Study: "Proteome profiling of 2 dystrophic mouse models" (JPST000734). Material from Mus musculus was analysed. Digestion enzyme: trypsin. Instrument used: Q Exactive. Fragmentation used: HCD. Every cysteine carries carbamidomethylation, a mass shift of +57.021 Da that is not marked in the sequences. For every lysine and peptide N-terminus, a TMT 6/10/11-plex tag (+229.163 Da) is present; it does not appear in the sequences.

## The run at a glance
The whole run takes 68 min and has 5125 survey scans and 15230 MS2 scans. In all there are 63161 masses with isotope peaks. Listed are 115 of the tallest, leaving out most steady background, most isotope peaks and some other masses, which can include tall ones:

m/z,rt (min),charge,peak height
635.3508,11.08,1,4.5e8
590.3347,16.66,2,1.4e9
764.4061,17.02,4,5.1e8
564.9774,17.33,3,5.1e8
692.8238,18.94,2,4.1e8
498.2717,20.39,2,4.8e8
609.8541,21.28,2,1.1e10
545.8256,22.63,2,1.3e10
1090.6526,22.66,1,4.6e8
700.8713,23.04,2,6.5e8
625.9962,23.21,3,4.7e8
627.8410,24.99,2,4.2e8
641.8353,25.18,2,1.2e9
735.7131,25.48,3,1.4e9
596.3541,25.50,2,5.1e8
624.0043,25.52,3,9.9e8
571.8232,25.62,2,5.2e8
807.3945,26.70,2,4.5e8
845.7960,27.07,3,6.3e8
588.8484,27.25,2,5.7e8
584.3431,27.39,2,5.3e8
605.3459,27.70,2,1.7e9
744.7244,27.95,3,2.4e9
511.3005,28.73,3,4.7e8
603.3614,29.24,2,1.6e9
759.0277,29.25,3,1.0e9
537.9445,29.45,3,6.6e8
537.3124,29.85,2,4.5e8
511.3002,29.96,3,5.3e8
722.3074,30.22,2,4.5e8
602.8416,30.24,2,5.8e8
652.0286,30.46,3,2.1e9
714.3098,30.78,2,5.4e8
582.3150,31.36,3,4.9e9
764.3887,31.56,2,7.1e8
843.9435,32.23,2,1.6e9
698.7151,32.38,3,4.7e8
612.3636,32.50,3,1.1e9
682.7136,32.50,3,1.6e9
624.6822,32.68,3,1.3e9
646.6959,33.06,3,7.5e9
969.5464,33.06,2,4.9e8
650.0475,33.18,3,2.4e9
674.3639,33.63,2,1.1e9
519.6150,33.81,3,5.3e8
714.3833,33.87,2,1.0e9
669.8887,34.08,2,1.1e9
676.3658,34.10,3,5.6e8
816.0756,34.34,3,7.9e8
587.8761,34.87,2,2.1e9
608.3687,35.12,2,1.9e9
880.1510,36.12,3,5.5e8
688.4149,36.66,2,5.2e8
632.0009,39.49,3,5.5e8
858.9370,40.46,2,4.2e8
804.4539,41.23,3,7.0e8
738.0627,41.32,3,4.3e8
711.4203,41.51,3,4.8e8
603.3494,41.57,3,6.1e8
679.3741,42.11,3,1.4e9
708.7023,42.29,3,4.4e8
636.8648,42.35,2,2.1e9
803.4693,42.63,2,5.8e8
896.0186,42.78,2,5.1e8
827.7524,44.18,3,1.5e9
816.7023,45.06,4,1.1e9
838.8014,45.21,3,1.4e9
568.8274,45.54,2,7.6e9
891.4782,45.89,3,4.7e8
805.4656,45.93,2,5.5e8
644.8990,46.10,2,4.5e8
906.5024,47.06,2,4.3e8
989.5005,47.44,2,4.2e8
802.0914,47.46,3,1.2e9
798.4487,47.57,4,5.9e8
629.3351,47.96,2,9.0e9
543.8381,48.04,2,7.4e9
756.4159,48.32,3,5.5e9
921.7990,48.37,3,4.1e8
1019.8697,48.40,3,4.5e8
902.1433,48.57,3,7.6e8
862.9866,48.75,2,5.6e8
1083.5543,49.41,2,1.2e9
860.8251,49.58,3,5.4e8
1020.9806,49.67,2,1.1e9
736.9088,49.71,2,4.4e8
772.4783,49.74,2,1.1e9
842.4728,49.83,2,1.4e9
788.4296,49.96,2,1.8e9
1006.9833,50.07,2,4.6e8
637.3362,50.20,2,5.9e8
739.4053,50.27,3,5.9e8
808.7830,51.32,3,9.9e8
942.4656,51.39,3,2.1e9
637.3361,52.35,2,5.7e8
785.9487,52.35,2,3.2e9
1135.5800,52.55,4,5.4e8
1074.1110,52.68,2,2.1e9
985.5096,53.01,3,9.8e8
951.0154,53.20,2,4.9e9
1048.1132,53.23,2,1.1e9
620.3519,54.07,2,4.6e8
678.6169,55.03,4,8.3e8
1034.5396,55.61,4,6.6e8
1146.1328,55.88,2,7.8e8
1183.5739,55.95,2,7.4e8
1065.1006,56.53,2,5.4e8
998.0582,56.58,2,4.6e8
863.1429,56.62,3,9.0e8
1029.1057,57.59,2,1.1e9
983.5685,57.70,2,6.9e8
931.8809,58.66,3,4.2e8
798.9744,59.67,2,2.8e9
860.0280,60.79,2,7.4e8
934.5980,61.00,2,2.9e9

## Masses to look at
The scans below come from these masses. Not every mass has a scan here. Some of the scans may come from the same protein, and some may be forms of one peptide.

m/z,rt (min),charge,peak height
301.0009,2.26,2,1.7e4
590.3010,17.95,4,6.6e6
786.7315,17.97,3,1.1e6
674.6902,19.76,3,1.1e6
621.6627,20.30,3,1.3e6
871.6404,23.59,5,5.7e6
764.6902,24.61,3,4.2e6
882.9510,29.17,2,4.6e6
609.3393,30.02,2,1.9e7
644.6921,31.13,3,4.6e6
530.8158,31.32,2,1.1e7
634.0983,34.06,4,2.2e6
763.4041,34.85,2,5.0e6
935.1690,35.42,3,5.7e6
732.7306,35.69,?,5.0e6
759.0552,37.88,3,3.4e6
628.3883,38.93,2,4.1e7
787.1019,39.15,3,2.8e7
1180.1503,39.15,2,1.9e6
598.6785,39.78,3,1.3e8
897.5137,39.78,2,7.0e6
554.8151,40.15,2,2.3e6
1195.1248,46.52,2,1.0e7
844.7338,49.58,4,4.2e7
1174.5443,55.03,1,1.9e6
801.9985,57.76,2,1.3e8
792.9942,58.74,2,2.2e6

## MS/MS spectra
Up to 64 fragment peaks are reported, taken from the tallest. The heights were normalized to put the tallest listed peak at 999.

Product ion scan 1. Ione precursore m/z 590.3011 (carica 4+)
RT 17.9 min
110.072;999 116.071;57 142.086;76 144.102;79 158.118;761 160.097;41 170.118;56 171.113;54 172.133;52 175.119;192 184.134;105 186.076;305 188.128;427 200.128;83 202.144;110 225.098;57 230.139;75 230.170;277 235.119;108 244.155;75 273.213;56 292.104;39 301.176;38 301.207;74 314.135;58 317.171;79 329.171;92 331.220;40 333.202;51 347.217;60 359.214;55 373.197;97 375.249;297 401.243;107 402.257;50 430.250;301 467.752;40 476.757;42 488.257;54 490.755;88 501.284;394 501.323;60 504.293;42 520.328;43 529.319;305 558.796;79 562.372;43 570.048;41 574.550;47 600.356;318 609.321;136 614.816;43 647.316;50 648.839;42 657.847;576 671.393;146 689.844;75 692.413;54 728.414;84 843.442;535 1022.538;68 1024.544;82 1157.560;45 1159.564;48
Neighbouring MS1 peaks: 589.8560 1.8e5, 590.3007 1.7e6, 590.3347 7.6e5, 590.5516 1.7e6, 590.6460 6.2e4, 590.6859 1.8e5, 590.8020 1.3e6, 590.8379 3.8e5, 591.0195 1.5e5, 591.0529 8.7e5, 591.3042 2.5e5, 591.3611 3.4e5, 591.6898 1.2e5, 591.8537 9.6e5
Explained peaks: H immonium (110.07); y1 (175.12); whole tag (230.17); a1 (273.21); b1 (301.21); int. PTD (314.14); a2 (402.26); b2 (430.25); b8++ (490.76); a3 (501.32); b3 (529.32); b4 (600.36); b11++ (647.32); y10-CH4SO++ (657.85); b5 (671.39); y10++ (689.84); b6 (728.41); b7 (843.44)
Putative IDs:
1. AEVAAGDHPTDAEM[Oxidation]KGER (prob. 99%)
Source protein: Peptidyl-prolyl cis-trans isomerase FKBP4 (Fkbp4, P30416)

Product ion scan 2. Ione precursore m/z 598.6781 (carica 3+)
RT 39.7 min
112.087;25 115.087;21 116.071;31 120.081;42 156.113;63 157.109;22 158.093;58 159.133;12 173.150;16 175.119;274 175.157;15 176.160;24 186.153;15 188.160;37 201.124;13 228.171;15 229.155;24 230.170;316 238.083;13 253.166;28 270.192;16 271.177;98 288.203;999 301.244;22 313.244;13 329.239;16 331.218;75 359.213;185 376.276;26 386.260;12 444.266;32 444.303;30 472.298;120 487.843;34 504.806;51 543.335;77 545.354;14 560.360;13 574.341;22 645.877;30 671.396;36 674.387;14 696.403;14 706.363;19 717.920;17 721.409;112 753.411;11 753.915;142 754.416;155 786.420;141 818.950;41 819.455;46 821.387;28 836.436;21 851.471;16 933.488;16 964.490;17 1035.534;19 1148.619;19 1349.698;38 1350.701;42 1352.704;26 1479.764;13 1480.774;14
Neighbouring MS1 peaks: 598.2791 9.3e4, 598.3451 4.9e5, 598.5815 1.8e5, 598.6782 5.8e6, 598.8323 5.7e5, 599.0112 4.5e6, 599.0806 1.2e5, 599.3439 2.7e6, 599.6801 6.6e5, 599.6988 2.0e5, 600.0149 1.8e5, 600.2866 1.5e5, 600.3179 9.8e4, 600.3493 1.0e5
Explained peaks: R-NH3 immonium (112.09); F immonium (120.08); y1-H2O (157.11); y1-NH3 (158.09); y1 (175.12); whole tag (230.17); y2-H2O (270.19); y2-NH3 (271.18); y2 (288.20); a1 (331.22); b1 (359.21); a2 (444.30); b2 (472.30); y6++ (504.81); b3 (543.34); int. KTD (574.34); b7++ (645.88); b4 (671.40); b8++ (696.40); int. DFKT (721.41); b9++ (753.92); b9++ iso1 (754.42); b5 (786.42); b6 (933.49)
Putative IDs:
1. EIAQDFKTDLR (prob. 99%)
Source protein: Histone H3.3 (H3-3a, P84244) (or a close relative)

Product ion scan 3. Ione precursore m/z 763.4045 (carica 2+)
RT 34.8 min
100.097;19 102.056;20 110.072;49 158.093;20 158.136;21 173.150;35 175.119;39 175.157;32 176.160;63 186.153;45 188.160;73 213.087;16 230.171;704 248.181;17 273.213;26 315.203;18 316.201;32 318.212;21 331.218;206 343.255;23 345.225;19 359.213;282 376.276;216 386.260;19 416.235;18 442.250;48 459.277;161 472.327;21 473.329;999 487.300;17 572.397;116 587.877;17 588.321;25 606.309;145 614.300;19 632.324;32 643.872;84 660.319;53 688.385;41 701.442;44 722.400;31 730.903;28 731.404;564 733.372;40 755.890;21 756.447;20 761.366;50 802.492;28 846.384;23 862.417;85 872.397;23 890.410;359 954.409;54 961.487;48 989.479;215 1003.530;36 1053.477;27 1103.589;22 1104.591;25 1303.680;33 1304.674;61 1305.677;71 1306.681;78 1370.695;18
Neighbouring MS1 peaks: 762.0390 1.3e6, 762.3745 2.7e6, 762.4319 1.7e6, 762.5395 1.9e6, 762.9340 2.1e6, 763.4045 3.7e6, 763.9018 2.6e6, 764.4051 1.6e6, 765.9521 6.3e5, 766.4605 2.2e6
Explained peaks: E immonium (102.06); whole tag (230.17); a1 (331.22); b1 (359.21); y1 (376.28); b2-CH4SO (442.25); y2 (473.33); y3 (572.40); b3-CH4SO (660.32); y4 (701.44); precursor-CH4SO++ (731.40); b4-CH4SO (761.37); y5 (802.49); b5-CH4SO (890.41); b5 (954.41); b6-CH4SO (989.48); y6-NH3 (1003.53); b6 (1053.48); y7-CH4SO (1103.59); y7-CH4SO iso1 (1104.59)
Putative IDs:
1. EM[Oxidation]W[Dioxidation]TEVPK (prob. 90%)
Source protein: Small nuclear ribonucleoprotein Sm D2 (Snrpd2, P62317)

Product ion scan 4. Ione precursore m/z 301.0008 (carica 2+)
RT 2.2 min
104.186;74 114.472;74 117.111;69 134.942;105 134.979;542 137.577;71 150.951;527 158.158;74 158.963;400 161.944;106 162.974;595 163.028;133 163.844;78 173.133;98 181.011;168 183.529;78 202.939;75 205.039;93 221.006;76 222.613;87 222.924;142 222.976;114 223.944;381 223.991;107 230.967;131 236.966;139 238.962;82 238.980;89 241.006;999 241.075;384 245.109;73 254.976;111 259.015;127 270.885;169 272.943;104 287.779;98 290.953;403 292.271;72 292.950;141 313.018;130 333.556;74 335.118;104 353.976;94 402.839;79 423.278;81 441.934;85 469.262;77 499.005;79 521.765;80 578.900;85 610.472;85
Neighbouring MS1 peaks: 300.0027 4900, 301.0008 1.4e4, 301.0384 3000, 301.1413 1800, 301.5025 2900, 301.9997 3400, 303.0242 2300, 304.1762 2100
Explained peaks: -
Putative IDs: no peptide assigned

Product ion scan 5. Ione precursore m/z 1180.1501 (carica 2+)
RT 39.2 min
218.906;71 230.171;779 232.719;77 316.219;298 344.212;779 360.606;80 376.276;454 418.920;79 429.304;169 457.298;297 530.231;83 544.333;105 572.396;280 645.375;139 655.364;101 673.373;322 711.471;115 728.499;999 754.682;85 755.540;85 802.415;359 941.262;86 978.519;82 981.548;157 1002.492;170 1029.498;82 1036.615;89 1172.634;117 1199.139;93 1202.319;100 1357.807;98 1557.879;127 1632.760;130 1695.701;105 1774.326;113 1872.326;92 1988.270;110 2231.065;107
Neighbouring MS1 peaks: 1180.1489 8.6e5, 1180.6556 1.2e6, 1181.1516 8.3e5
Explained peaks: whole tag (230.17); a1 (316.22); b1 (344.21); y1 (376.28); a2 (429.30); b2 (457.30); b3 (544.33); y3 (572.40); a4 (645.38); b4-H2O (655.36); b4 (673.37); y4-NH3 (711.47); y4 (728.50); b5 (802.42); b7 (1002.49); y10 (1357.81); y12 (1557.88)
Putative IDs:
1. NLSEEAENTISVDRPVK (prob. 99%)
Source protein: Calpain-3 (Capn3, Q64691)

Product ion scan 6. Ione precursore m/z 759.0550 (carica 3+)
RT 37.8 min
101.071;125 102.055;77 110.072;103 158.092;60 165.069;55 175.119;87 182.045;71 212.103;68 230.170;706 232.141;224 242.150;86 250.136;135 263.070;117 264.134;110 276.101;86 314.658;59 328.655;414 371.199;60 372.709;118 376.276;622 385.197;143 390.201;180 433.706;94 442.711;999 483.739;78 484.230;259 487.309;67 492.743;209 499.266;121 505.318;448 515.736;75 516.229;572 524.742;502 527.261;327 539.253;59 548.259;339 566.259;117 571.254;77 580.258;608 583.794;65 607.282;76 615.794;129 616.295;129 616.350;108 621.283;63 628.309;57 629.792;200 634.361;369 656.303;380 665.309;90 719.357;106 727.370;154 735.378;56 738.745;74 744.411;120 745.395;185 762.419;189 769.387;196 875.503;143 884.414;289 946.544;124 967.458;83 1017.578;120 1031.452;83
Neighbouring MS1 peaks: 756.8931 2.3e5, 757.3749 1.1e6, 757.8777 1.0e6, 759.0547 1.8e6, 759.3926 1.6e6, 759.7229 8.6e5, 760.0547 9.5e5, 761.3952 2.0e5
Explained peaks: Q immonium (101.07); E immonium (102.06); H immonium (110.07); whole tag (230.17); int. LQ (242.15); int. DM[Oxidation] (263.07); b2++ (264.13); int. M[Oxidation]Q (276.10); b3++ (328.66); y4-H2O++ (372.71); y1 (376.28); b4++ (385.20); b1 (390.20); b5-H2O++ (433.71); b5++ (442.71); y2-H2O (487.31); a2 (499.27); y2 (505.32); b6++ (516.23); b2 (527.26); b7-H2O++ (571.25); b7++ (580.26); y3-H2O (616.35); b8-NH3++ (621.28); a3 (628.31); b8++ (629.79); y3 (634.36); b3 (656.30); b9++ (665.31); y4-H2O (744.41); y4-NH3 (745.40); y4 (762.42); b4 (769.39); y5 (875.50); b5 (884.41); y6 (946.54); b6-CH4SO (967.46); y7 (1017.58); b6 (1031.45)
Putative IDs:
1. CHELDM[Oxidation]QVAALQEEK (prob. 99%)
Source protein: Protein Hook homolog 3 (Hook3, Q8BUK6)

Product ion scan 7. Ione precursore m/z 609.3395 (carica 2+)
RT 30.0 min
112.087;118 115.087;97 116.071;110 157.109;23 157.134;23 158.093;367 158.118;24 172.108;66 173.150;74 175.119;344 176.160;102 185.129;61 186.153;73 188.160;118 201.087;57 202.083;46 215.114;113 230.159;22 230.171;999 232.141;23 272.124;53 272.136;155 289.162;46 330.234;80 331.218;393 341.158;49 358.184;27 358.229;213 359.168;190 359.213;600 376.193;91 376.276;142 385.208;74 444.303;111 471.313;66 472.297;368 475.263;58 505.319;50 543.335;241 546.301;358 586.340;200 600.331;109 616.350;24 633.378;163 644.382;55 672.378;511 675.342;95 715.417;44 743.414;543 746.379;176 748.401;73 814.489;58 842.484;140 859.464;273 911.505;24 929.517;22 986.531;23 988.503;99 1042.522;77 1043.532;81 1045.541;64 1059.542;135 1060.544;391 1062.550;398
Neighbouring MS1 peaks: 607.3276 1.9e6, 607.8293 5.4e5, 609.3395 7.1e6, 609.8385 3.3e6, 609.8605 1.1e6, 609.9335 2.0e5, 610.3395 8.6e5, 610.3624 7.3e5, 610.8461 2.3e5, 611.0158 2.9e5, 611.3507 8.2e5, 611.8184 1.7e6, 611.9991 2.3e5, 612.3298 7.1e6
Explained peaks: R-NH3 immonium (112.09); y1-H2O (157.11); int. LA-CO (157.13); y1-NH3 (158.09); y1 (175.12); int. LA (185.13); int. AE (201.09); int. SGG (202.08); y2-NH3 (215.11); whole tag (230.17); y2 (232.14); int. AEA (272.12); y3-NH3 (272.14); y3 (289.16); a1 (331.22); y4-H2O (358.18); y4-NH3 (359.17); b1 (359.21); y4 (376.19); int. LAEA (385.21); a2 (444.30); b2 (472.30); y5 (475.26); b3 (543.34); y6 (546.30); precursor-H2O++ (600.33); a4 (644.38); b4 (672.38); y7 (675.34); a5 (715.42); b5 (743.41); y8 (746.38); a6 (814.49); b6 (842.48); y9 (859.46); b7-H2O (911.51); b7 (929.52); b8 (986.53)
Putative IDs:
1. ELAEAVSGGR (prob. 99%)
Source protein: SUMO-activating enzyme subunit 2 (Uba2, Q9Z1F9)

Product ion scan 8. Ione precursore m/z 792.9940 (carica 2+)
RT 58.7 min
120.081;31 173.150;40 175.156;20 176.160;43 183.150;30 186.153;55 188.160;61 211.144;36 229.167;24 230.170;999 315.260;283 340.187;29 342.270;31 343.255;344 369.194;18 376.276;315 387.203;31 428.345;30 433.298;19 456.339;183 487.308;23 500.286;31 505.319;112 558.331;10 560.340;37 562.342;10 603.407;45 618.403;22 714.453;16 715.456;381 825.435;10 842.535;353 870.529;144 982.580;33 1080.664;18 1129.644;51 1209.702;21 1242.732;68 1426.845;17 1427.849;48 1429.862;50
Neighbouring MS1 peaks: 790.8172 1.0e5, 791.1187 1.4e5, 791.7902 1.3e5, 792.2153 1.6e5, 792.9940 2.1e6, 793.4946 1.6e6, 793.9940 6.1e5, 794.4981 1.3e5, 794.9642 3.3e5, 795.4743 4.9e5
Explained peaks: F immonium (120.08); int. IP-CO (183.15); int. IP (211.14); whole tag (230.17); a1 (315.26); int. PLE (340.19); b1 (343.26); y1 (376.28); a2 (428.35); b2 (456.34); y2-H2O (487.31); y2 (505.32); b3 (603.41); y3 (618.40); y4 (715.46); a6 (842.54); b6 (870.53); y7 (982.58); b8 (1080.66); y8 (1129.64); b9 (1209.70); y9 (1242.73)
Putative IDs:
1. ILFD[Dehydrated]GIPLEK (prob. 85%)
2. another sequence or form (prob. 15%)
Source protein: Methylmalonyl-CoA mutase, mitochondrial (Mmut, P16332)

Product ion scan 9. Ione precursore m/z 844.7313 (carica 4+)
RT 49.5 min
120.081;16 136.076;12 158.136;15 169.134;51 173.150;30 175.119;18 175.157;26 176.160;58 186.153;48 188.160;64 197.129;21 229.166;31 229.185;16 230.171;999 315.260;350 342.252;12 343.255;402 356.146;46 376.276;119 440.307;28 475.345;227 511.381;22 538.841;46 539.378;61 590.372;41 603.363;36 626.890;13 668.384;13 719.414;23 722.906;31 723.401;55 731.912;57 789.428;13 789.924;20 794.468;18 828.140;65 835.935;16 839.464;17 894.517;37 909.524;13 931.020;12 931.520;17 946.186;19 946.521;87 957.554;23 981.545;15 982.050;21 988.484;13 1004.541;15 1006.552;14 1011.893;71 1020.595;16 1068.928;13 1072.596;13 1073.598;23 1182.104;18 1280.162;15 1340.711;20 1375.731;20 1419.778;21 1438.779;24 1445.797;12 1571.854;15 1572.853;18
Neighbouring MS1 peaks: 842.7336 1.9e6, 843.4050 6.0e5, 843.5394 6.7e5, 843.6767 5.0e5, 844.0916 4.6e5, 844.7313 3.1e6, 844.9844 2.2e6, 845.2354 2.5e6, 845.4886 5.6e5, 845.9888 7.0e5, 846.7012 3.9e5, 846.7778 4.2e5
Explained peaks: Y immonium (136.08); int. PV-CO (169.13); int. PV (197.13); whole tag (230.17); a1 (315.26); b1 (343.26); int. PE[Methyl]D (356.15); y1 (376.28); b2 (440.31); y2 (475.35); a3 (511.38); y5++ (538.84); b3 (539.38); y3 (590.37); y6++ (603.36); y4 (719.41); y8-H2O++ (722.91); y8-NH3++ (723.40); y8++ (731.91); y9++ (789.43); y9++ iso1 (789.92); y15+++ (828.14); b6 (894.52); int. PVPE[Methyl]DK (909.52); y12++ (931.02); y12++ iso1 (931.52); y18+++ (946.52); b13++ (957.55); y13++ (981.55); y13++ iso1 (982.05); y20+++ (1011.89); y8-NH3 (1445.80)
Putative IDs:
1. IPVPE[Methyl]DKYTALVDQEEKEDVK (prob. 70%)
2. IPVPED[Methyl]KYTALVDQEEKEDVK (prob. 20%)
Source protein: ATP synthase peripheral stalk subunit d, mitochondrial (Atp5pd, Q9DCX2)

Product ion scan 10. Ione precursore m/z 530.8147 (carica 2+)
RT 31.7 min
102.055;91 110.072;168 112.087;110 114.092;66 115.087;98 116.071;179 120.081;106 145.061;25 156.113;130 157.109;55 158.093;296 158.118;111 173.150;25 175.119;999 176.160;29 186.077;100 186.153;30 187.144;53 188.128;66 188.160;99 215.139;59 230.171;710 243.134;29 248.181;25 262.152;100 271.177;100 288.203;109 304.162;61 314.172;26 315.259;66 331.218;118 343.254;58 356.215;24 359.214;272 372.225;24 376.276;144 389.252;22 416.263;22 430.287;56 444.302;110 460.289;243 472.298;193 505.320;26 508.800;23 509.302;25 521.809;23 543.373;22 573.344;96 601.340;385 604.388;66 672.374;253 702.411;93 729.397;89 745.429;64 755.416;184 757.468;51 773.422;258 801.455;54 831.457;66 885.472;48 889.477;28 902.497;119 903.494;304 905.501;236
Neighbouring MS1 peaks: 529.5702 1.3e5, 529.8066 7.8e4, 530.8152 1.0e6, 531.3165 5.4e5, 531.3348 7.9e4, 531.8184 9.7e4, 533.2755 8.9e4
Explained peaks: E immonium (102.06); R-NH3 immonium (112.09); y1-H2O (157.11); y1-NH3 (158.09); y1 (175.12); int. TL-CO (187.14); int. TL (215.14); whole tag (230.17); int. LE (243.13); y2-NH3 (271.18); y2 (288.20); int. LEA (314.17); a1 (331.22); b1 (359.21); y3-NH3 (372.23); y3 (389.25); a2 (444.30); y4 (460.29); b2 (472.30); precursor-H2O++ (521.81); a3 (573.34); b3 (601.34); b4 (672.37); y6 (702.41); a5 (745.43); b5-H2O (755.42); b5 (773.42)
Putative IDs:
1. ELEATLR (prob. 98%)
Source protein: Zinc finger FYVE domain-containing protein 26 (Zfyve26, Q5DU37)

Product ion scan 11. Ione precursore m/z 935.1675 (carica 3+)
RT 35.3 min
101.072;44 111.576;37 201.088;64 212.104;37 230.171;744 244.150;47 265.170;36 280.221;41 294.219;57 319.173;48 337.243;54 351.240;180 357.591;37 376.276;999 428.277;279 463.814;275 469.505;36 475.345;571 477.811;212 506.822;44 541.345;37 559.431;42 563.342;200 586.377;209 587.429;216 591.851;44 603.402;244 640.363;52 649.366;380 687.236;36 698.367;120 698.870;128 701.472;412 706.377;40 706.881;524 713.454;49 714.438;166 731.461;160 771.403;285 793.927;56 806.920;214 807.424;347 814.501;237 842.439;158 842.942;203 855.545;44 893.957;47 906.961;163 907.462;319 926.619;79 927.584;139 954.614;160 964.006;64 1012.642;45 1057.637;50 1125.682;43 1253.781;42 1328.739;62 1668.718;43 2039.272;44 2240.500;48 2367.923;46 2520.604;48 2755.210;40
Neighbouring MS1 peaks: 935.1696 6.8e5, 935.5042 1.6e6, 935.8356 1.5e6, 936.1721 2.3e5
Explained peaks: Q immonium (101.07); int. EA (201.09); int. NP (212.10); whole tag (230.17); b1++ (294.22); b2++ (351.24); y1 (376.28); b4++ (428.28); y2 (475.35); b5++ (477.81); a1 (559.43); b7++ (563.34); y3-NH3 (586.38); b1 (587.43); b8++ (591.85); y3 (603.40); b9-H2O++ (640.36); b9++ (649.37); b10-NH3++ (698.37); b10-NH3++ iso1 (698.87); b2 (701.47); b10++ (706.88); y4-H2O (713.45); y4-NH3 (714.44); y4 (731.46); b11++ (771.40); b12++ (806.92); b12++ iso1 (807.42); y5-CH4SO (814.50); b13++ (842.44); b13++ iso1 (842.94); b4 (855.55); b14++ (906.96); b14++ iso1 (907.46); a5 (926.62); y6-CH4SO (927.58); b5 (954.61); b7 (1125.68)
Putative IDs:
1. KNPGVGNGDDEAAELM[Oxidation]QQVK (prob. 99%)
Source protein: Microtubule-associated protein RP/EB family member 1 (Mapre1, Q61166)

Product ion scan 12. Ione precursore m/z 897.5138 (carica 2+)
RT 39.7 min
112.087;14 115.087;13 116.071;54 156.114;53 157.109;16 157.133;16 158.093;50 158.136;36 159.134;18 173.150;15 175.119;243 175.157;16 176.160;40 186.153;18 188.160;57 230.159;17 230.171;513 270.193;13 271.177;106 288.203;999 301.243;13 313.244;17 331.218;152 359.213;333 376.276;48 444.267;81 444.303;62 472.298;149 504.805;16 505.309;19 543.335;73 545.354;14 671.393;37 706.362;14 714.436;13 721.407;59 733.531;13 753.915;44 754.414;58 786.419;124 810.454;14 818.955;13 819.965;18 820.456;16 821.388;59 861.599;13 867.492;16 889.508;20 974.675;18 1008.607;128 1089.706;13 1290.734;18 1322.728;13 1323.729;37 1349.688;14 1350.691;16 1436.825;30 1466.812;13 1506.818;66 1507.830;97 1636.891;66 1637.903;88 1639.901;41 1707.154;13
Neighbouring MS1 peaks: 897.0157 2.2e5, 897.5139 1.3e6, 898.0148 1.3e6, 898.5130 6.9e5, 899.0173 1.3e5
Same neutral mass as scan 2, in a different charge state and at about the same time. The peaks in common include that scan's b2, b3, b4, b5, b9++, y1, y2 and y6++.
Explained peaks: R-NH3 immonium (112.09); y1-H2O (157.11); y1-NH3 (158.09); y1 (175.12); whole tag (230.17); y2-H2O (270.19); y2-NH3 (271.18); y2 (288.20); a1 (331.22); b1 (359.21); a2 (444.30); b2 (472.30); y6++ (504.81); y6++ iso1 (505.31); b3 (543.34); b4 (671.39); int. DFKT (721.41); b9++ (753.92); b9++ iso1 (754.41); b5 (786.42); b10++ (810.45); y6 (1008.61); y9 (1322.73); b9 (1506.82); b9 iso1 (1507.83)
Putative IDs:
1. EIAQDFKTDLR (prob. 99%)
Source protein: Histone H3.3 (H3-3a, P84244) (or a close relative)

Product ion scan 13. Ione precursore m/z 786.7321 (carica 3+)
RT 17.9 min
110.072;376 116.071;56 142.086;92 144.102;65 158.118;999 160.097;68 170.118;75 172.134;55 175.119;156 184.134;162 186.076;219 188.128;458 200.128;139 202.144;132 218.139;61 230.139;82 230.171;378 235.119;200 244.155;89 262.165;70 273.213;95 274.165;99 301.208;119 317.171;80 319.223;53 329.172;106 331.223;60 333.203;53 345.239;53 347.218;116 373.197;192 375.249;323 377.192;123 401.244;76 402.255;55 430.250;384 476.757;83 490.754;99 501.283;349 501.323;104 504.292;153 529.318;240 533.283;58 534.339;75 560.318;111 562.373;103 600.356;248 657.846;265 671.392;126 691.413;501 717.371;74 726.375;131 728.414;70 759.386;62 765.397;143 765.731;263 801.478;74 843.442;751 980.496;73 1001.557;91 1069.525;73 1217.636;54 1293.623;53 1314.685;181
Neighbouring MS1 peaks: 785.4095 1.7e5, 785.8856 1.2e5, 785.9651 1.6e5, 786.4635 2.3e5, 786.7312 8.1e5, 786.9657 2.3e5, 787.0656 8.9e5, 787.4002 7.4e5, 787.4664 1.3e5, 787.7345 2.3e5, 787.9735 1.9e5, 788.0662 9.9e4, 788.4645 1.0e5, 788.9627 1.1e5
Same neutral mass as scan 1, in a different charge state and at about the same time. Recurring here: scan 1's b2, b3, b4, b5, b6, b7, b8++ and y1.
Explained peaks: H immonium (110.07); y1 (175.12); whole tag (230.17); a1 (273.21); b1 (301.21); a2 (402.26); b2 (430.25); b8++ (490.75); y7-CH4SO++ (501.28); a3 (501.32); b3 (529.32); y7++ (533.28); b4 (600.36); b5 (671.39); b6 (728.41); precursor-CH4SO+++ (765.40); precursor-CH4SO+++ iso1 (765.73); y5-CH4SO (801.48); b7 (843.44); b8 (980.50); y7-CH4SO (1001.56); y9-CH4SO (1217.64); b11 (1293.62); y10-CH4SO (1314.69)
Putative IDs:
1. AEVAAGDHPTDAEM[Oxidation]KGER (prob. 99%)
Source protein: Peptidyl-prolyl cis-trans isomerase FKBP4 (Fkbp4, P30416)

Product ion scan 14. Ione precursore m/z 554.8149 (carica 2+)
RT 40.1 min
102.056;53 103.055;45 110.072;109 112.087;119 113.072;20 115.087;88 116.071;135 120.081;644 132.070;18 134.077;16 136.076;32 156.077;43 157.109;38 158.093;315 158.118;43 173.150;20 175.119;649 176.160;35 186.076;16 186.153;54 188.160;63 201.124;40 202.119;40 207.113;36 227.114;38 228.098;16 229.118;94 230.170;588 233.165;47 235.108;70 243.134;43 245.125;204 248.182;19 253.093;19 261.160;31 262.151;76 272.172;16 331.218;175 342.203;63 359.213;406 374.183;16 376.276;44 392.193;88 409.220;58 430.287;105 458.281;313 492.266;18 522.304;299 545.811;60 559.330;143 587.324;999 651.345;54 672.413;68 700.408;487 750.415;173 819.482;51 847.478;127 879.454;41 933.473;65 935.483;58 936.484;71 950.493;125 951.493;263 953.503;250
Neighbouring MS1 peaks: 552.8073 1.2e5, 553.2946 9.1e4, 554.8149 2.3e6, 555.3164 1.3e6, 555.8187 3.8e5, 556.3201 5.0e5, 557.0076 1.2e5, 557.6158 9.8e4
Explained peaks: E immonium (102.06); R-NH3 immonium (112.09); F immonium (120.08); y1-H2O (157.11); y1-NH3 (158.09); y1 (175.12); int. VE-CO (201.12); int. FS-CO (207.11); int. VE (229.12); whole tag (230.17); int. LF-CO (233.17); int. FS (235.11); int. EL (243.13); y2-NH3 (245.13); int. LF (261.16); y2 (262.15); a1 (331.22); int. VEL (342.20); b1 (359.21); y3-NH3 (392.19); y3 (409.22); a2 (430.29); b2 (458.28); y4 (522.30); precursor-H2O++ (545.81); a3 (559.33); b3 (587.32); y5 (651.35); a4 (672.41); b4 (700.41); y6 (750.42); a5 (819.48); b5 (847.48)
Putative IDs:
1. EVELFSR (prob. 99%)
Source protein: [Pyruvate dehydrogenase (acetyl-transferring)] kinase isozyme 4, mitochondrial (Pdk4, O70571)

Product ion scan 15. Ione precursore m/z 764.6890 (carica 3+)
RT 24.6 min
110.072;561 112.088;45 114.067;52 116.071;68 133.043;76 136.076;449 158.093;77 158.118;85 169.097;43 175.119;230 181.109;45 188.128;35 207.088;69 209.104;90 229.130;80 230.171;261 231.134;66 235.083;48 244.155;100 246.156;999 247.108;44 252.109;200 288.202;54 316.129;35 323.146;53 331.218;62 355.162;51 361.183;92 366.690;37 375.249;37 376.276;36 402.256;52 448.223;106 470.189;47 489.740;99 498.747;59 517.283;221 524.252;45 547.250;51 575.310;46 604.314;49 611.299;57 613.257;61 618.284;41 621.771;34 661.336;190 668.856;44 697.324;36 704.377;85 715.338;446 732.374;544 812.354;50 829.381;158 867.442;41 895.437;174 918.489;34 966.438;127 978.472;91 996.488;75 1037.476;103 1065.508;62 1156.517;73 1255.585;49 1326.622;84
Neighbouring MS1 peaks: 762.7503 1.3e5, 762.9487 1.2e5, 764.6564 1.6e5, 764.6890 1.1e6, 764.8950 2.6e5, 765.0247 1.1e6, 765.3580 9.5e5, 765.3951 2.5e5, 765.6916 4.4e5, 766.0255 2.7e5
Explained peaks: H immonium (110.07); R-NH3 immonium (112.09); C(cam) immonium (133.04); Y immonium (136.08); y1-NH3 (158.09); int. PA (169.10); y1 (175.12); int. AH-CO (181.11); int. AH (209.10); y2-NH3 (229.13); whole tag (230.17); y2 (246.16); int. HN (252.11); int. AHN (323.15); b1 (331.22); int. PAGE (355.16); y3 (361.18); b2 (402.26); int. PAGED (470.19); b3 (517.28); y5 (547.25); b4 (604.31); y6 (618.28); b5 (661.34); y7-H2O (697.32); a6 (704.38); y7 (715.34); b6 (732.37); y8-NH3 (812.35); y8 (829.38); a7 (867.44); b7 (895.44); y9 (966.44); b8-H2O (978.47); b8 (996.49); y10 (1037.48); b9 (1156.52); b10 (1255.59); b11 (1326.62)
Putative IDs:
1. TADSGAYTCVAHNPAGEDAR (prob. 99%)
Source protein: Hemicentin-2 (Hmcn2, A2AJ76)

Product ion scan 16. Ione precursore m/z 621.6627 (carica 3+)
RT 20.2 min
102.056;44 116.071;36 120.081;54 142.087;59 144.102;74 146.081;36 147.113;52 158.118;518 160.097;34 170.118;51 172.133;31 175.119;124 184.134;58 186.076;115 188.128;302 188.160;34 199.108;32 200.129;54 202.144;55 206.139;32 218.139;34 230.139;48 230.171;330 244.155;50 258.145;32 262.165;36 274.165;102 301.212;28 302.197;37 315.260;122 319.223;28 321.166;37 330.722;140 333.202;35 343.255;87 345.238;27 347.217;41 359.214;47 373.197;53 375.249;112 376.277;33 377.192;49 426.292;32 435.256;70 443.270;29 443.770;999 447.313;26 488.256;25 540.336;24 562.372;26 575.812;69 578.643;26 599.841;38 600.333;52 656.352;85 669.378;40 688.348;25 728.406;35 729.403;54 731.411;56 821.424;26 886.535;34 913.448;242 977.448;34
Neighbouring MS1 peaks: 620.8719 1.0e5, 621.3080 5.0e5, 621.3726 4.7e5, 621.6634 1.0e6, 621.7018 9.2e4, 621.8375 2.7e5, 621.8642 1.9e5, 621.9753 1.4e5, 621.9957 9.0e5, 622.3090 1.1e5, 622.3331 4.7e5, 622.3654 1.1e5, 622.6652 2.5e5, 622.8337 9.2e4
Explained peaks: E immonium (102.06); y1 (175.12); whole tag (230.17); a1 (315.26); y3++ (330.72); b1 (343.26); b2-CH4SO (426.29); y5-NH3++ (435.26); y5++ (443.77); b3-CH4SO (540.34); precursor-CH4SO+++ (600.33); b4-CH4SO (669.38); y5 (886.54); b6-CH4SO (913.45); b6 (977.45)
Putative IDs:
1. IM[Oxidation]NEEDPEKQR (prob. 75%)
2. another sequence or form (prob. 25%)
Source protein: PAT complex subunit CCDC47 (Ccdc47, Q9D024), if the peptide is right

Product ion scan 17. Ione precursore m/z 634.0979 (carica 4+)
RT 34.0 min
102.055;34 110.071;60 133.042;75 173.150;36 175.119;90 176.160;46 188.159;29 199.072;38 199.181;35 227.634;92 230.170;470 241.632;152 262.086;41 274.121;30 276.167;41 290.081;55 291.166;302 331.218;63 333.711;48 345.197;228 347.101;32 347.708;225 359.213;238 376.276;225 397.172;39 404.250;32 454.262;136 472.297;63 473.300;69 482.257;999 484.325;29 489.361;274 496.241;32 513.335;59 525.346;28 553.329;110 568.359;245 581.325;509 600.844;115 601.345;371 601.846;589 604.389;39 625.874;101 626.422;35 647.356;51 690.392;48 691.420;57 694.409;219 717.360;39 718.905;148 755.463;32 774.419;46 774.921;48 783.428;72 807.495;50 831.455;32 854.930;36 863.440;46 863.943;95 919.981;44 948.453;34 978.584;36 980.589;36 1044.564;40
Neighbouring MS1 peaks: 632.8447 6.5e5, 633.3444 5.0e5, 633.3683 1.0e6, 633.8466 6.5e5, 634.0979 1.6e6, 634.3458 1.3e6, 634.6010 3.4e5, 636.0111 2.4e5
Explained peaks: E immonium (102.06); H immonium (110.07); C(cam) immonium (133.04); whole tag (230.17); b2++ (241.63); int. CE-CO (262.09); int. LC (274.12); int. CE (290.08); b3++ (291.17); b1 (345.20); int. CEG (347.10); b4++ (347.71); y1 (376.28); b5++ (404.25); a2 (454.26); b2 (482.26); y2 (489.36); a3 (553.33); y6++ (568.36); b3 (581.33); y3 (604.39); y7++ (625.87); int. DSKS (647.36); y8++ (690.39); y4 (691.42); b4 (694.41); y9++ (718.91); y10-H2O++ (774.42); y10-H2O++ iso1 (774.92); y10++ (783.43); b5 (807.50); y11-NH3++ (854.93); y11++ (863.44); y11++ iso1 (863.94); y12++ (919.98)
Putative IDs:
1. DHVLLCEGEDSKSDLK with an M+1 precursor (prob. 99%)
Source protein: Jupiter microtubule associated homolog 2 (Jpt2, Q6PGH2)

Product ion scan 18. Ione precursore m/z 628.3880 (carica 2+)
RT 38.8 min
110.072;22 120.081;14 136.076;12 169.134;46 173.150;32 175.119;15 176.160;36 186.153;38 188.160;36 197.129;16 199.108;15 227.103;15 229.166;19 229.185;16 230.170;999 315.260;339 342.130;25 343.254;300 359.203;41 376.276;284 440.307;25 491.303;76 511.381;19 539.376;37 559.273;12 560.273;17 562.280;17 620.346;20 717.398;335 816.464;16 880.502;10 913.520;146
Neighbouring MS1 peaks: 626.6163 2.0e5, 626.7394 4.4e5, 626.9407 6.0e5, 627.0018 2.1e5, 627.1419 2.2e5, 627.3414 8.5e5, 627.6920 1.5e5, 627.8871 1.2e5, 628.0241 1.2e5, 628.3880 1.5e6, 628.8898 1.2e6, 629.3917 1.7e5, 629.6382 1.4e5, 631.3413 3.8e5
Explained peaks: int. PV-CO (169.13); int. PV (197.13); int. PE-CO (199.11); int. PE (227.10); whole tag (230.17); a1 (315.26); int. PED (342.13); b1 (343.25); y4++ (359.20); y1 (376.28); b2 (440.31); y2 (491.30); a3 (511.38); b3 (539.38); y3 (620.35); y4 (717.40); y5 (816.46); b6 (880.50); y6 (913.52)
Putative IDs:
1. IPVPEDK (prob. 99%)
Source protein: ATP synthase peripheral stalk subunit d, mitochondrial (Atp5pd, Q9DCX2)

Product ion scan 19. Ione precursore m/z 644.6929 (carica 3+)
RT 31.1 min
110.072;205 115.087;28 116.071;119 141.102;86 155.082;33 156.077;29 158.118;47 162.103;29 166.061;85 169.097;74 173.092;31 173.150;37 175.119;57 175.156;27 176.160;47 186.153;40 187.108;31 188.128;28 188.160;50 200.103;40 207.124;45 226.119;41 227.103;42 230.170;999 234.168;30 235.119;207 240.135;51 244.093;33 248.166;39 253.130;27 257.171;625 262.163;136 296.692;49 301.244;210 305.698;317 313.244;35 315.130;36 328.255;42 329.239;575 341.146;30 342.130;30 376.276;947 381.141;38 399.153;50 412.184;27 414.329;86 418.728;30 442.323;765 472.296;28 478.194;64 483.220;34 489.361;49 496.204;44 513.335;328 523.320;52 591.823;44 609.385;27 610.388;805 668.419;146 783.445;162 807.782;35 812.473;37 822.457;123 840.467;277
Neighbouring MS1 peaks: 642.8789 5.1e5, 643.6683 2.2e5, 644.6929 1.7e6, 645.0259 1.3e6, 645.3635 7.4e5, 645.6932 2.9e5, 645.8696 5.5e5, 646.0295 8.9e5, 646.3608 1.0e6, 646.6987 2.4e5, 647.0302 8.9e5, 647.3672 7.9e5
Explained peaks: H immonium (110.07); int. PA-CO (141.10); int. GP (155.08); int. PA (169.10); int. AQ (200.10); int. PH-CO (207.12); int. GPA (226.12); int. PE (227.10); whole tag (230.17); int. PH (235.12); int. PAA (240.14); int. QD (244.09); y2++ (257.17); a1 (301.24); y3++ (305.70); int. AQD (315.13); b1 (329.24); int. QDP (341.15); int. PEN[Deamidated] (342.13); y1 (376.28); int. PEN[Deamidated]G (399.15); int. AQDP (412.18); a2 (414.33); y5-NH3++ (418.73); b2 (442.32); int. PAAQD (483.22); int. PEN[Deamidated]GP (496.20); y2 (513.34); y3 (610.39); b4 (668.42); b5 (783.45); a6 (812.47); b6-H2O (822.46); b6 (840.47)
Putative IDs:
1. VIPEN[Deamidated]GPAAQDPHK (prob. 99%)
Source protein: 2-oxoglutarate dehydrogenase complex component E1 (Ogdh, Q60597)

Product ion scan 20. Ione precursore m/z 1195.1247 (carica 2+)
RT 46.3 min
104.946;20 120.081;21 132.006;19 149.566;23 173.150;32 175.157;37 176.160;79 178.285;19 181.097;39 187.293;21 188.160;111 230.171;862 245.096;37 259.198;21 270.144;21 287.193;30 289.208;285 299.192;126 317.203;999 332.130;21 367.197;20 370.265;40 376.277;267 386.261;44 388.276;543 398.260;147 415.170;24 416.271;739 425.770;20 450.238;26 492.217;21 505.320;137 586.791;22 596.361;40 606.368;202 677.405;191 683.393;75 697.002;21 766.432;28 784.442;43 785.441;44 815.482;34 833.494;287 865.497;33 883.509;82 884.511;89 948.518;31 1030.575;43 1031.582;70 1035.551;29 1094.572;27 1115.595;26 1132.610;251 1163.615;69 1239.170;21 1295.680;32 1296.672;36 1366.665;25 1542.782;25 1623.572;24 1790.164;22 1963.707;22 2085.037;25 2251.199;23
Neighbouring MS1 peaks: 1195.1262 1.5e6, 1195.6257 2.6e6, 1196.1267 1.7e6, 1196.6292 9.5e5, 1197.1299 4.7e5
Explained peaks: F immonium (120.08); whole tag (230.17); int. PM[Oxidation] (245.10); a1 (289.21); b1 (317.20); int. PM[Oxidation]S (332.13); y1 (376.28); a2 (388.28); b2-H2O (398.26); b2 (416.27); y2 (505.32); b4-CH4SO (596.36); y3 (606.37); y4 (677.41); b5-CH4SO (683.39); b6-CH4SO (784.44); b6-CH4SO iso1 (785.44); y6-H2O (815.48); y6 (833.49); b7-CH4SO (883.51); b7-CH4SO iso1 (884.51); y7 (948.52); b8-CH4SO (1030.58); y8 (1035.55); b8 (1094.57); y9 (1132.61); y10 (1295.68); y10 iso1 (1296.67)
Putative IDs:
1. SVPM[Oxidation]STVFYPSDGVATEK (prob. 99%)
Source protein: Transketolase (Tkt, P40142)

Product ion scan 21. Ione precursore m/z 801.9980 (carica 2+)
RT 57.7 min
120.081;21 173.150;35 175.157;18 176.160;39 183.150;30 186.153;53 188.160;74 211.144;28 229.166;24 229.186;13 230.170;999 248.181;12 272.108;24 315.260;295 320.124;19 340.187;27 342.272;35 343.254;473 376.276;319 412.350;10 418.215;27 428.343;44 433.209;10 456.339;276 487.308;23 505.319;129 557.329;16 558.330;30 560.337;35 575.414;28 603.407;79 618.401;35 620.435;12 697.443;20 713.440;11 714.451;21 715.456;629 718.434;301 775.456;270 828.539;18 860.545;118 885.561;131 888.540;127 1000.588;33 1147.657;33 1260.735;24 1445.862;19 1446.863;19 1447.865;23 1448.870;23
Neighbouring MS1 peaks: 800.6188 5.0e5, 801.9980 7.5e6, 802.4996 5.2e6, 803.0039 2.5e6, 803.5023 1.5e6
Against scan 8, this peptide measures about 18.01 Da heavier. The peaks in common include scan 8's b1, b2, b3, y1, y2, y3 and y4. Shifted by that mass: scan 8's b6 to 888.54, y7 to 1000.59, y8 to 1147.66, y9 to 1260.74.
Explained peaks: F immonium (120.08); int. IP-CO (183.15); int. IP (211.14); whole tag (230.17); a1 (315.26); int. FDG (320.12); int. PLE (340.19); b1 (343.25); y1 (376.28); a2 (428.34); int. LFDG (433.21); b2 (456.34); y2-H2O (487.31); y2 (505.32); a3 (575.41); b3 (603.41); y3 (618.40); y4-H2O (697.44); y4 (715.46); b4 (718.43); b5 (775.46); y5 (828.54); a6 (860.55); y6 (885.56); b6 (888.54); y7 (1000.59); y8 (1147.66); y9 (1260.74)
Putative IDs:
1. ILFDGIPLEK (prob. 99%)
Source protein: Methylmalonyl-CoA mutase, mitochondrial (Mmut, P16332)

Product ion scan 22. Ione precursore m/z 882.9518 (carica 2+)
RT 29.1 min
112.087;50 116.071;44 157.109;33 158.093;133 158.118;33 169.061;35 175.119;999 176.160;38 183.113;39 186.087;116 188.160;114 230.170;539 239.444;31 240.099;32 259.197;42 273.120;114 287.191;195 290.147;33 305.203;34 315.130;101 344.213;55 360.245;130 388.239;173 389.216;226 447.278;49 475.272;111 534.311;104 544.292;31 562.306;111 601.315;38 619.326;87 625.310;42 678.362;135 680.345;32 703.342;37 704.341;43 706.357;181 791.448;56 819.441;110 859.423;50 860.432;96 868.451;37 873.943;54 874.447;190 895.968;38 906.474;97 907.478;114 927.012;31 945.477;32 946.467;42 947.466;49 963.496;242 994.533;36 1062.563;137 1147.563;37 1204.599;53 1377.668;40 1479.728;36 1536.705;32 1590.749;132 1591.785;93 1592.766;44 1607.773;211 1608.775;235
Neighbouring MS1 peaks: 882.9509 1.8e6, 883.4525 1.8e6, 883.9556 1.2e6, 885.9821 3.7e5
Explained peaks: R-NH3 immonium (112.09); y1-H2O (157.11); y1-NH3 (158.09); y1 (175.12); int. GQ (186.09); whole tag (230.17); a1 (259.20); y2-NH3 (273.12); b1 (287.19); y2 (290.15); int. GQE (315.13); a2 (360.25); b2 (388.24); y3 (389.22); a3 (447.28); b3 (475.27); a4 (534.31); b4-H2O (544.29); b4 (562.31); b5-H2O (601.32); b5 (619.33); a6 (678.36); y6 (703.34); b6 (706.36); a7 (791.45); b7 (819.44); y8 (859.42); precursor-H2O++ (873.94); precursor-NH3++ (874.45); b8 (906.47); b9-H2O (945.48); y9 (946.47); y9 iso1 (947.47); b9 (963.50); b10 (1062.56); y14 (1377.67)
Putative IDs:
1. GTSSGSLSGVGQEVDR (prob. 99%)
Source protein: Immunoglobulin-like and fibronectin type III domain-containing protein 1 (Igfn1, Q3KNY0)

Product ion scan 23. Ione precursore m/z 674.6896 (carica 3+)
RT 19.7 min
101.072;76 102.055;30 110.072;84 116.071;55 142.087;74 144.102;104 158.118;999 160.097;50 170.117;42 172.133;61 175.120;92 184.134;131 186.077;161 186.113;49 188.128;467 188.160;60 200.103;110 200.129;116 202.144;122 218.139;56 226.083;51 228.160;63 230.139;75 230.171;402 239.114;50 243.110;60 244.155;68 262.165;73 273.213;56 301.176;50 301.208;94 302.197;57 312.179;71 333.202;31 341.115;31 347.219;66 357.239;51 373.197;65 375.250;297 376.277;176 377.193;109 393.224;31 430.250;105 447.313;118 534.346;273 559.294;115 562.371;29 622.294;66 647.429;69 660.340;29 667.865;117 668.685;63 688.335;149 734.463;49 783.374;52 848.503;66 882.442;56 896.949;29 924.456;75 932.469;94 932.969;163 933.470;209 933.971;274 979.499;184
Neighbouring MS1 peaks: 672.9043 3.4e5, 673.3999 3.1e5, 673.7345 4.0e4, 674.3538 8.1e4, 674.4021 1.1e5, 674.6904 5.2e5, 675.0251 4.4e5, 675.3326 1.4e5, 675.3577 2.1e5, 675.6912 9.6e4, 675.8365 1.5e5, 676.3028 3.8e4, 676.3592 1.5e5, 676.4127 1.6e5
Explained peaks: E immonium (102.06); whole tag (230.17); a1 (273.21); b1 (301.21); y1 (376.28); b2 (430.25); y2 (447.31); y3 (534.35); b3 (559.29); y4 (647.43); a4 (660.34); y10++ (667.87); precursor-H2O+++ (668.69); b4 (688.34); y5 (734.46); y6 (848.50)
Putative IDs:
1. AEEENRSENSLSAK (prob. 99%)
Source protein: GRB10-interacting GYF protein 2 (Gigyf2, Q6Y7W8)

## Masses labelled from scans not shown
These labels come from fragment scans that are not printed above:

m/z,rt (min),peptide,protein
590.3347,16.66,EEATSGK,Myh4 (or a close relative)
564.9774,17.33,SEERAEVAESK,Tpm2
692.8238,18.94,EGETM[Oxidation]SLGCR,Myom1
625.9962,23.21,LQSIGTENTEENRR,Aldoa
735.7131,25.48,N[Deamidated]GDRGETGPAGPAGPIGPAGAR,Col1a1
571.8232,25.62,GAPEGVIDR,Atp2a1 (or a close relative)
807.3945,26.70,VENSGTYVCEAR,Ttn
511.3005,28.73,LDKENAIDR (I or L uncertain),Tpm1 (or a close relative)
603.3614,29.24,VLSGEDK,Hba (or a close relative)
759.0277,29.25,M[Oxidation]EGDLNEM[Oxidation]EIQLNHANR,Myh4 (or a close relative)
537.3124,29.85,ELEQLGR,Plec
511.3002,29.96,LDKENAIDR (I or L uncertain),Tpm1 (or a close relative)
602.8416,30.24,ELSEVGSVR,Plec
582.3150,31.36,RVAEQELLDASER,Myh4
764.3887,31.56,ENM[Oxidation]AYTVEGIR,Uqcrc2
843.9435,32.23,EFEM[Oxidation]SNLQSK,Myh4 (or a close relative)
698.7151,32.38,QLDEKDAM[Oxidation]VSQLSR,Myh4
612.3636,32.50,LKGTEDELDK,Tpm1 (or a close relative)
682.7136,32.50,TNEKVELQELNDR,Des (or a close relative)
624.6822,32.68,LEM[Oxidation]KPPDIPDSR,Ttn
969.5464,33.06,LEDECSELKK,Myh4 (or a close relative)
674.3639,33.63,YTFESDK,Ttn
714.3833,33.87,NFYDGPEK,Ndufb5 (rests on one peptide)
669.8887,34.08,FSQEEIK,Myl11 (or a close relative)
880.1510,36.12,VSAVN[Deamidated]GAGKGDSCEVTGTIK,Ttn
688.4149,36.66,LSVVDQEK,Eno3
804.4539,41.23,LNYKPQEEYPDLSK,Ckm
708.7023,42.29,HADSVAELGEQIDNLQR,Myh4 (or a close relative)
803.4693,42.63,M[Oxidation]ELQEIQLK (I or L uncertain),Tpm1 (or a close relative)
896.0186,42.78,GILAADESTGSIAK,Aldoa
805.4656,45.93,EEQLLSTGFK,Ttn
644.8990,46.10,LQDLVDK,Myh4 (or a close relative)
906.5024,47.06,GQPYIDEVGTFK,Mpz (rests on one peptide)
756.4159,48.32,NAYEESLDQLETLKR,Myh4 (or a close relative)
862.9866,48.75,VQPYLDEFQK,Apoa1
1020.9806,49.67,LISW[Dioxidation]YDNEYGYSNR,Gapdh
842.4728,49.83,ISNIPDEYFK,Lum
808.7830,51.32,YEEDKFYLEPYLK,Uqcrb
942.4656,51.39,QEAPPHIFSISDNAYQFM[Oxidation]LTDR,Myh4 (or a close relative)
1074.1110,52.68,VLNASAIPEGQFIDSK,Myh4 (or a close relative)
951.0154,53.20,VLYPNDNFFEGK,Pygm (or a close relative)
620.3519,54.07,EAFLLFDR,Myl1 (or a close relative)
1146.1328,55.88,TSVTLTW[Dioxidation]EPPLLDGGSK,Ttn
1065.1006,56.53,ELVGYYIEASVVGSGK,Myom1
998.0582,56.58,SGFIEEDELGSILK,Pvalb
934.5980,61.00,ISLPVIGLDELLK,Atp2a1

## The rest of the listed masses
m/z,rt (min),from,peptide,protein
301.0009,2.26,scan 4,unlabelled,-
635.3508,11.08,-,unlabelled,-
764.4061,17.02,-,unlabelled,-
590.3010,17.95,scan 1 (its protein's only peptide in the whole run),AEVAAGDHPTDAEM[Oxidation]KGER,Fkbp4 (rests on one peptide)
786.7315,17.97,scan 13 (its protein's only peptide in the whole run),AEVAAGDHPTDAEM[Oxidation]KGER,Fkbp4 (rests on one peptide)
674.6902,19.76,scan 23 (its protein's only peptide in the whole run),AEEENRSENSLSAK,Gigyf2 (rests on one peptide)
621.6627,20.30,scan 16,IM[Oxidation]NEEDPEKQR (uncertain),"Ccdc47, if the peptide is right"
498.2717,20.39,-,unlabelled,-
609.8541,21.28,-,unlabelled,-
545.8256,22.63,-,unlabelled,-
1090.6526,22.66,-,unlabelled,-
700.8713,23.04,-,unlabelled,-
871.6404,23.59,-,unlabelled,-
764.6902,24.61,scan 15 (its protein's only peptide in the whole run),TADSGAYTCVAHNPAGEDAR,Hmcn2 (rests on one peptide)
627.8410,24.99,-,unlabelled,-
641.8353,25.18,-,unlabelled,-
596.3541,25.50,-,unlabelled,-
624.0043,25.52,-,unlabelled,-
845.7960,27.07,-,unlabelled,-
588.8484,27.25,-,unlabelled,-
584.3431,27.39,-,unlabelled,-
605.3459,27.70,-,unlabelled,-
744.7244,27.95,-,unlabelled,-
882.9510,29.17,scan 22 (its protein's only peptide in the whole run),GTSSGSLSGVGQEVDR,Igfn1 (rests on one peptide)
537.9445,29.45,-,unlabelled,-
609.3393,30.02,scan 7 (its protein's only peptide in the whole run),ELAEAVSGGR,Uba2 (rests on one peptide)
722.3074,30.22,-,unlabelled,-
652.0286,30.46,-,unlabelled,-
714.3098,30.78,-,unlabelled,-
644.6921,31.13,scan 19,VIPEN[Deamidated]GPAAQDPHK,Ogdh
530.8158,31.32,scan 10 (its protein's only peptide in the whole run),ELEATLR,Zfyve26 (rests on one peptide)
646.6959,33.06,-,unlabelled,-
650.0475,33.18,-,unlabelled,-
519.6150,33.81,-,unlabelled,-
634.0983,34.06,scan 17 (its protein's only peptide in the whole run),DHVLLCEGEDSKSDLK with an M+1 precursor,Jpt2 (rests on one peptide)
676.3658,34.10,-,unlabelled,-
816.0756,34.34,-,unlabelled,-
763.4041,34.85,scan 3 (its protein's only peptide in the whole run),EM[Oxidation]W[Dioxidation]TEVPK,Snrpd2 (rests on one peptide)
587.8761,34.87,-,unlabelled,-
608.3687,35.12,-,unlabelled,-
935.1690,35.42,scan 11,KNPGVGNGDDEAAELM[Oxidation]QQVK,Mapre1
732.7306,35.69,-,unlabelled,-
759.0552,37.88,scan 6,CHELDM[Oxidation]QVAALQEEK,Hook3
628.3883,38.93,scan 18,IPVPEDK,Atp5pd
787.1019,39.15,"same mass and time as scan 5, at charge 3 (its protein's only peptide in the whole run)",NLSEEAENTISVDRPVK,Capn3 (rests on one peptide)
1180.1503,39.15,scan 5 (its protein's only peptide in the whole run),NLSEEAENTISVDRPVK,Capn3 (rests on one peptide)
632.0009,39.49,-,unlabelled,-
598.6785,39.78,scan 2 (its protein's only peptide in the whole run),EIAQDFKTDLR,H3-3a (or a close relative) (rests on one peptide)
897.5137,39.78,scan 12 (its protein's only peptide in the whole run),EIAQDFKTDLR,H3-3a (or a close relative) (rests on one peptide)
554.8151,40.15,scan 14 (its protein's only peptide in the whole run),EVELFSR,Pdk4 (rests on one peptide)
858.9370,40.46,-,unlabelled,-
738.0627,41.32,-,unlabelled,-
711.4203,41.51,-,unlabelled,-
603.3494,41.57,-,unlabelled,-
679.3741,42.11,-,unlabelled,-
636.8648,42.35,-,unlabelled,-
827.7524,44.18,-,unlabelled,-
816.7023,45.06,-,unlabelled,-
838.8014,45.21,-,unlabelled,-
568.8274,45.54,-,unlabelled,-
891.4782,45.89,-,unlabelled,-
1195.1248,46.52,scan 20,SVPM[Oxidation]STVFYPSDGVATEK,Tkt
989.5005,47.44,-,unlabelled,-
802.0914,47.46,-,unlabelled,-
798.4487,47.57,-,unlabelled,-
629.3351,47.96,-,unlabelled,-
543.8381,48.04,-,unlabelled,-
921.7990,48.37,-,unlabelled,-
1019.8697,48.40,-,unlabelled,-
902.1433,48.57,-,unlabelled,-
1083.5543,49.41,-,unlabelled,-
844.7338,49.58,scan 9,IPVPE[Methyl]DKYTALVDQEEKEDVK (site uncertain),Atp5pd
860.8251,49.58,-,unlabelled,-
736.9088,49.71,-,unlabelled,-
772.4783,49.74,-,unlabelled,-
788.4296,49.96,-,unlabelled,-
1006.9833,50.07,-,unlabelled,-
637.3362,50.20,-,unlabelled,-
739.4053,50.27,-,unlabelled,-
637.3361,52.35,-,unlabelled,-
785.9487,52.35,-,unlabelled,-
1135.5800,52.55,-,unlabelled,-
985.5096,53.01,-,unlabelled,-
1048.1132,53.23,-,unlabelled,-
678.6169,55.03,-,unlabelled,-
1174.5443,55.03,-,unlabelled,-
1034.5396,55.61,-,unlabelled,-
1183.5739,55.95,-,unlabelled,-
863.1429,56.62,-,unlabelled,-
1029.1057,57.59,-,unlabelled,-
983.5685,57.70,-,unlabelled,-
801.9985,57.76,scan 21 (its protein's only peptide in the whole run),ILFDGIPLEK,Mmut (rests on one peptide)
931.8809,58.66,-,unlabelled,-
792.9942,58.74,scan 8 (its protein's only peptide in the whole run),ILFD[Dehydrated]GIPLEK,Mmut (rests on one peptide)
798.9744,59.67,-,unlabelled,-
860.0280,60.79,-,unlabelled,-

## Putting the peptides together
- Scans 9 and 18: 2 peptides of ATP synthase peripheral stalk subunit d, mitochondrial (Atp5pd, Q9DCX2). These scans cover residues 79-99 of its 161 residues.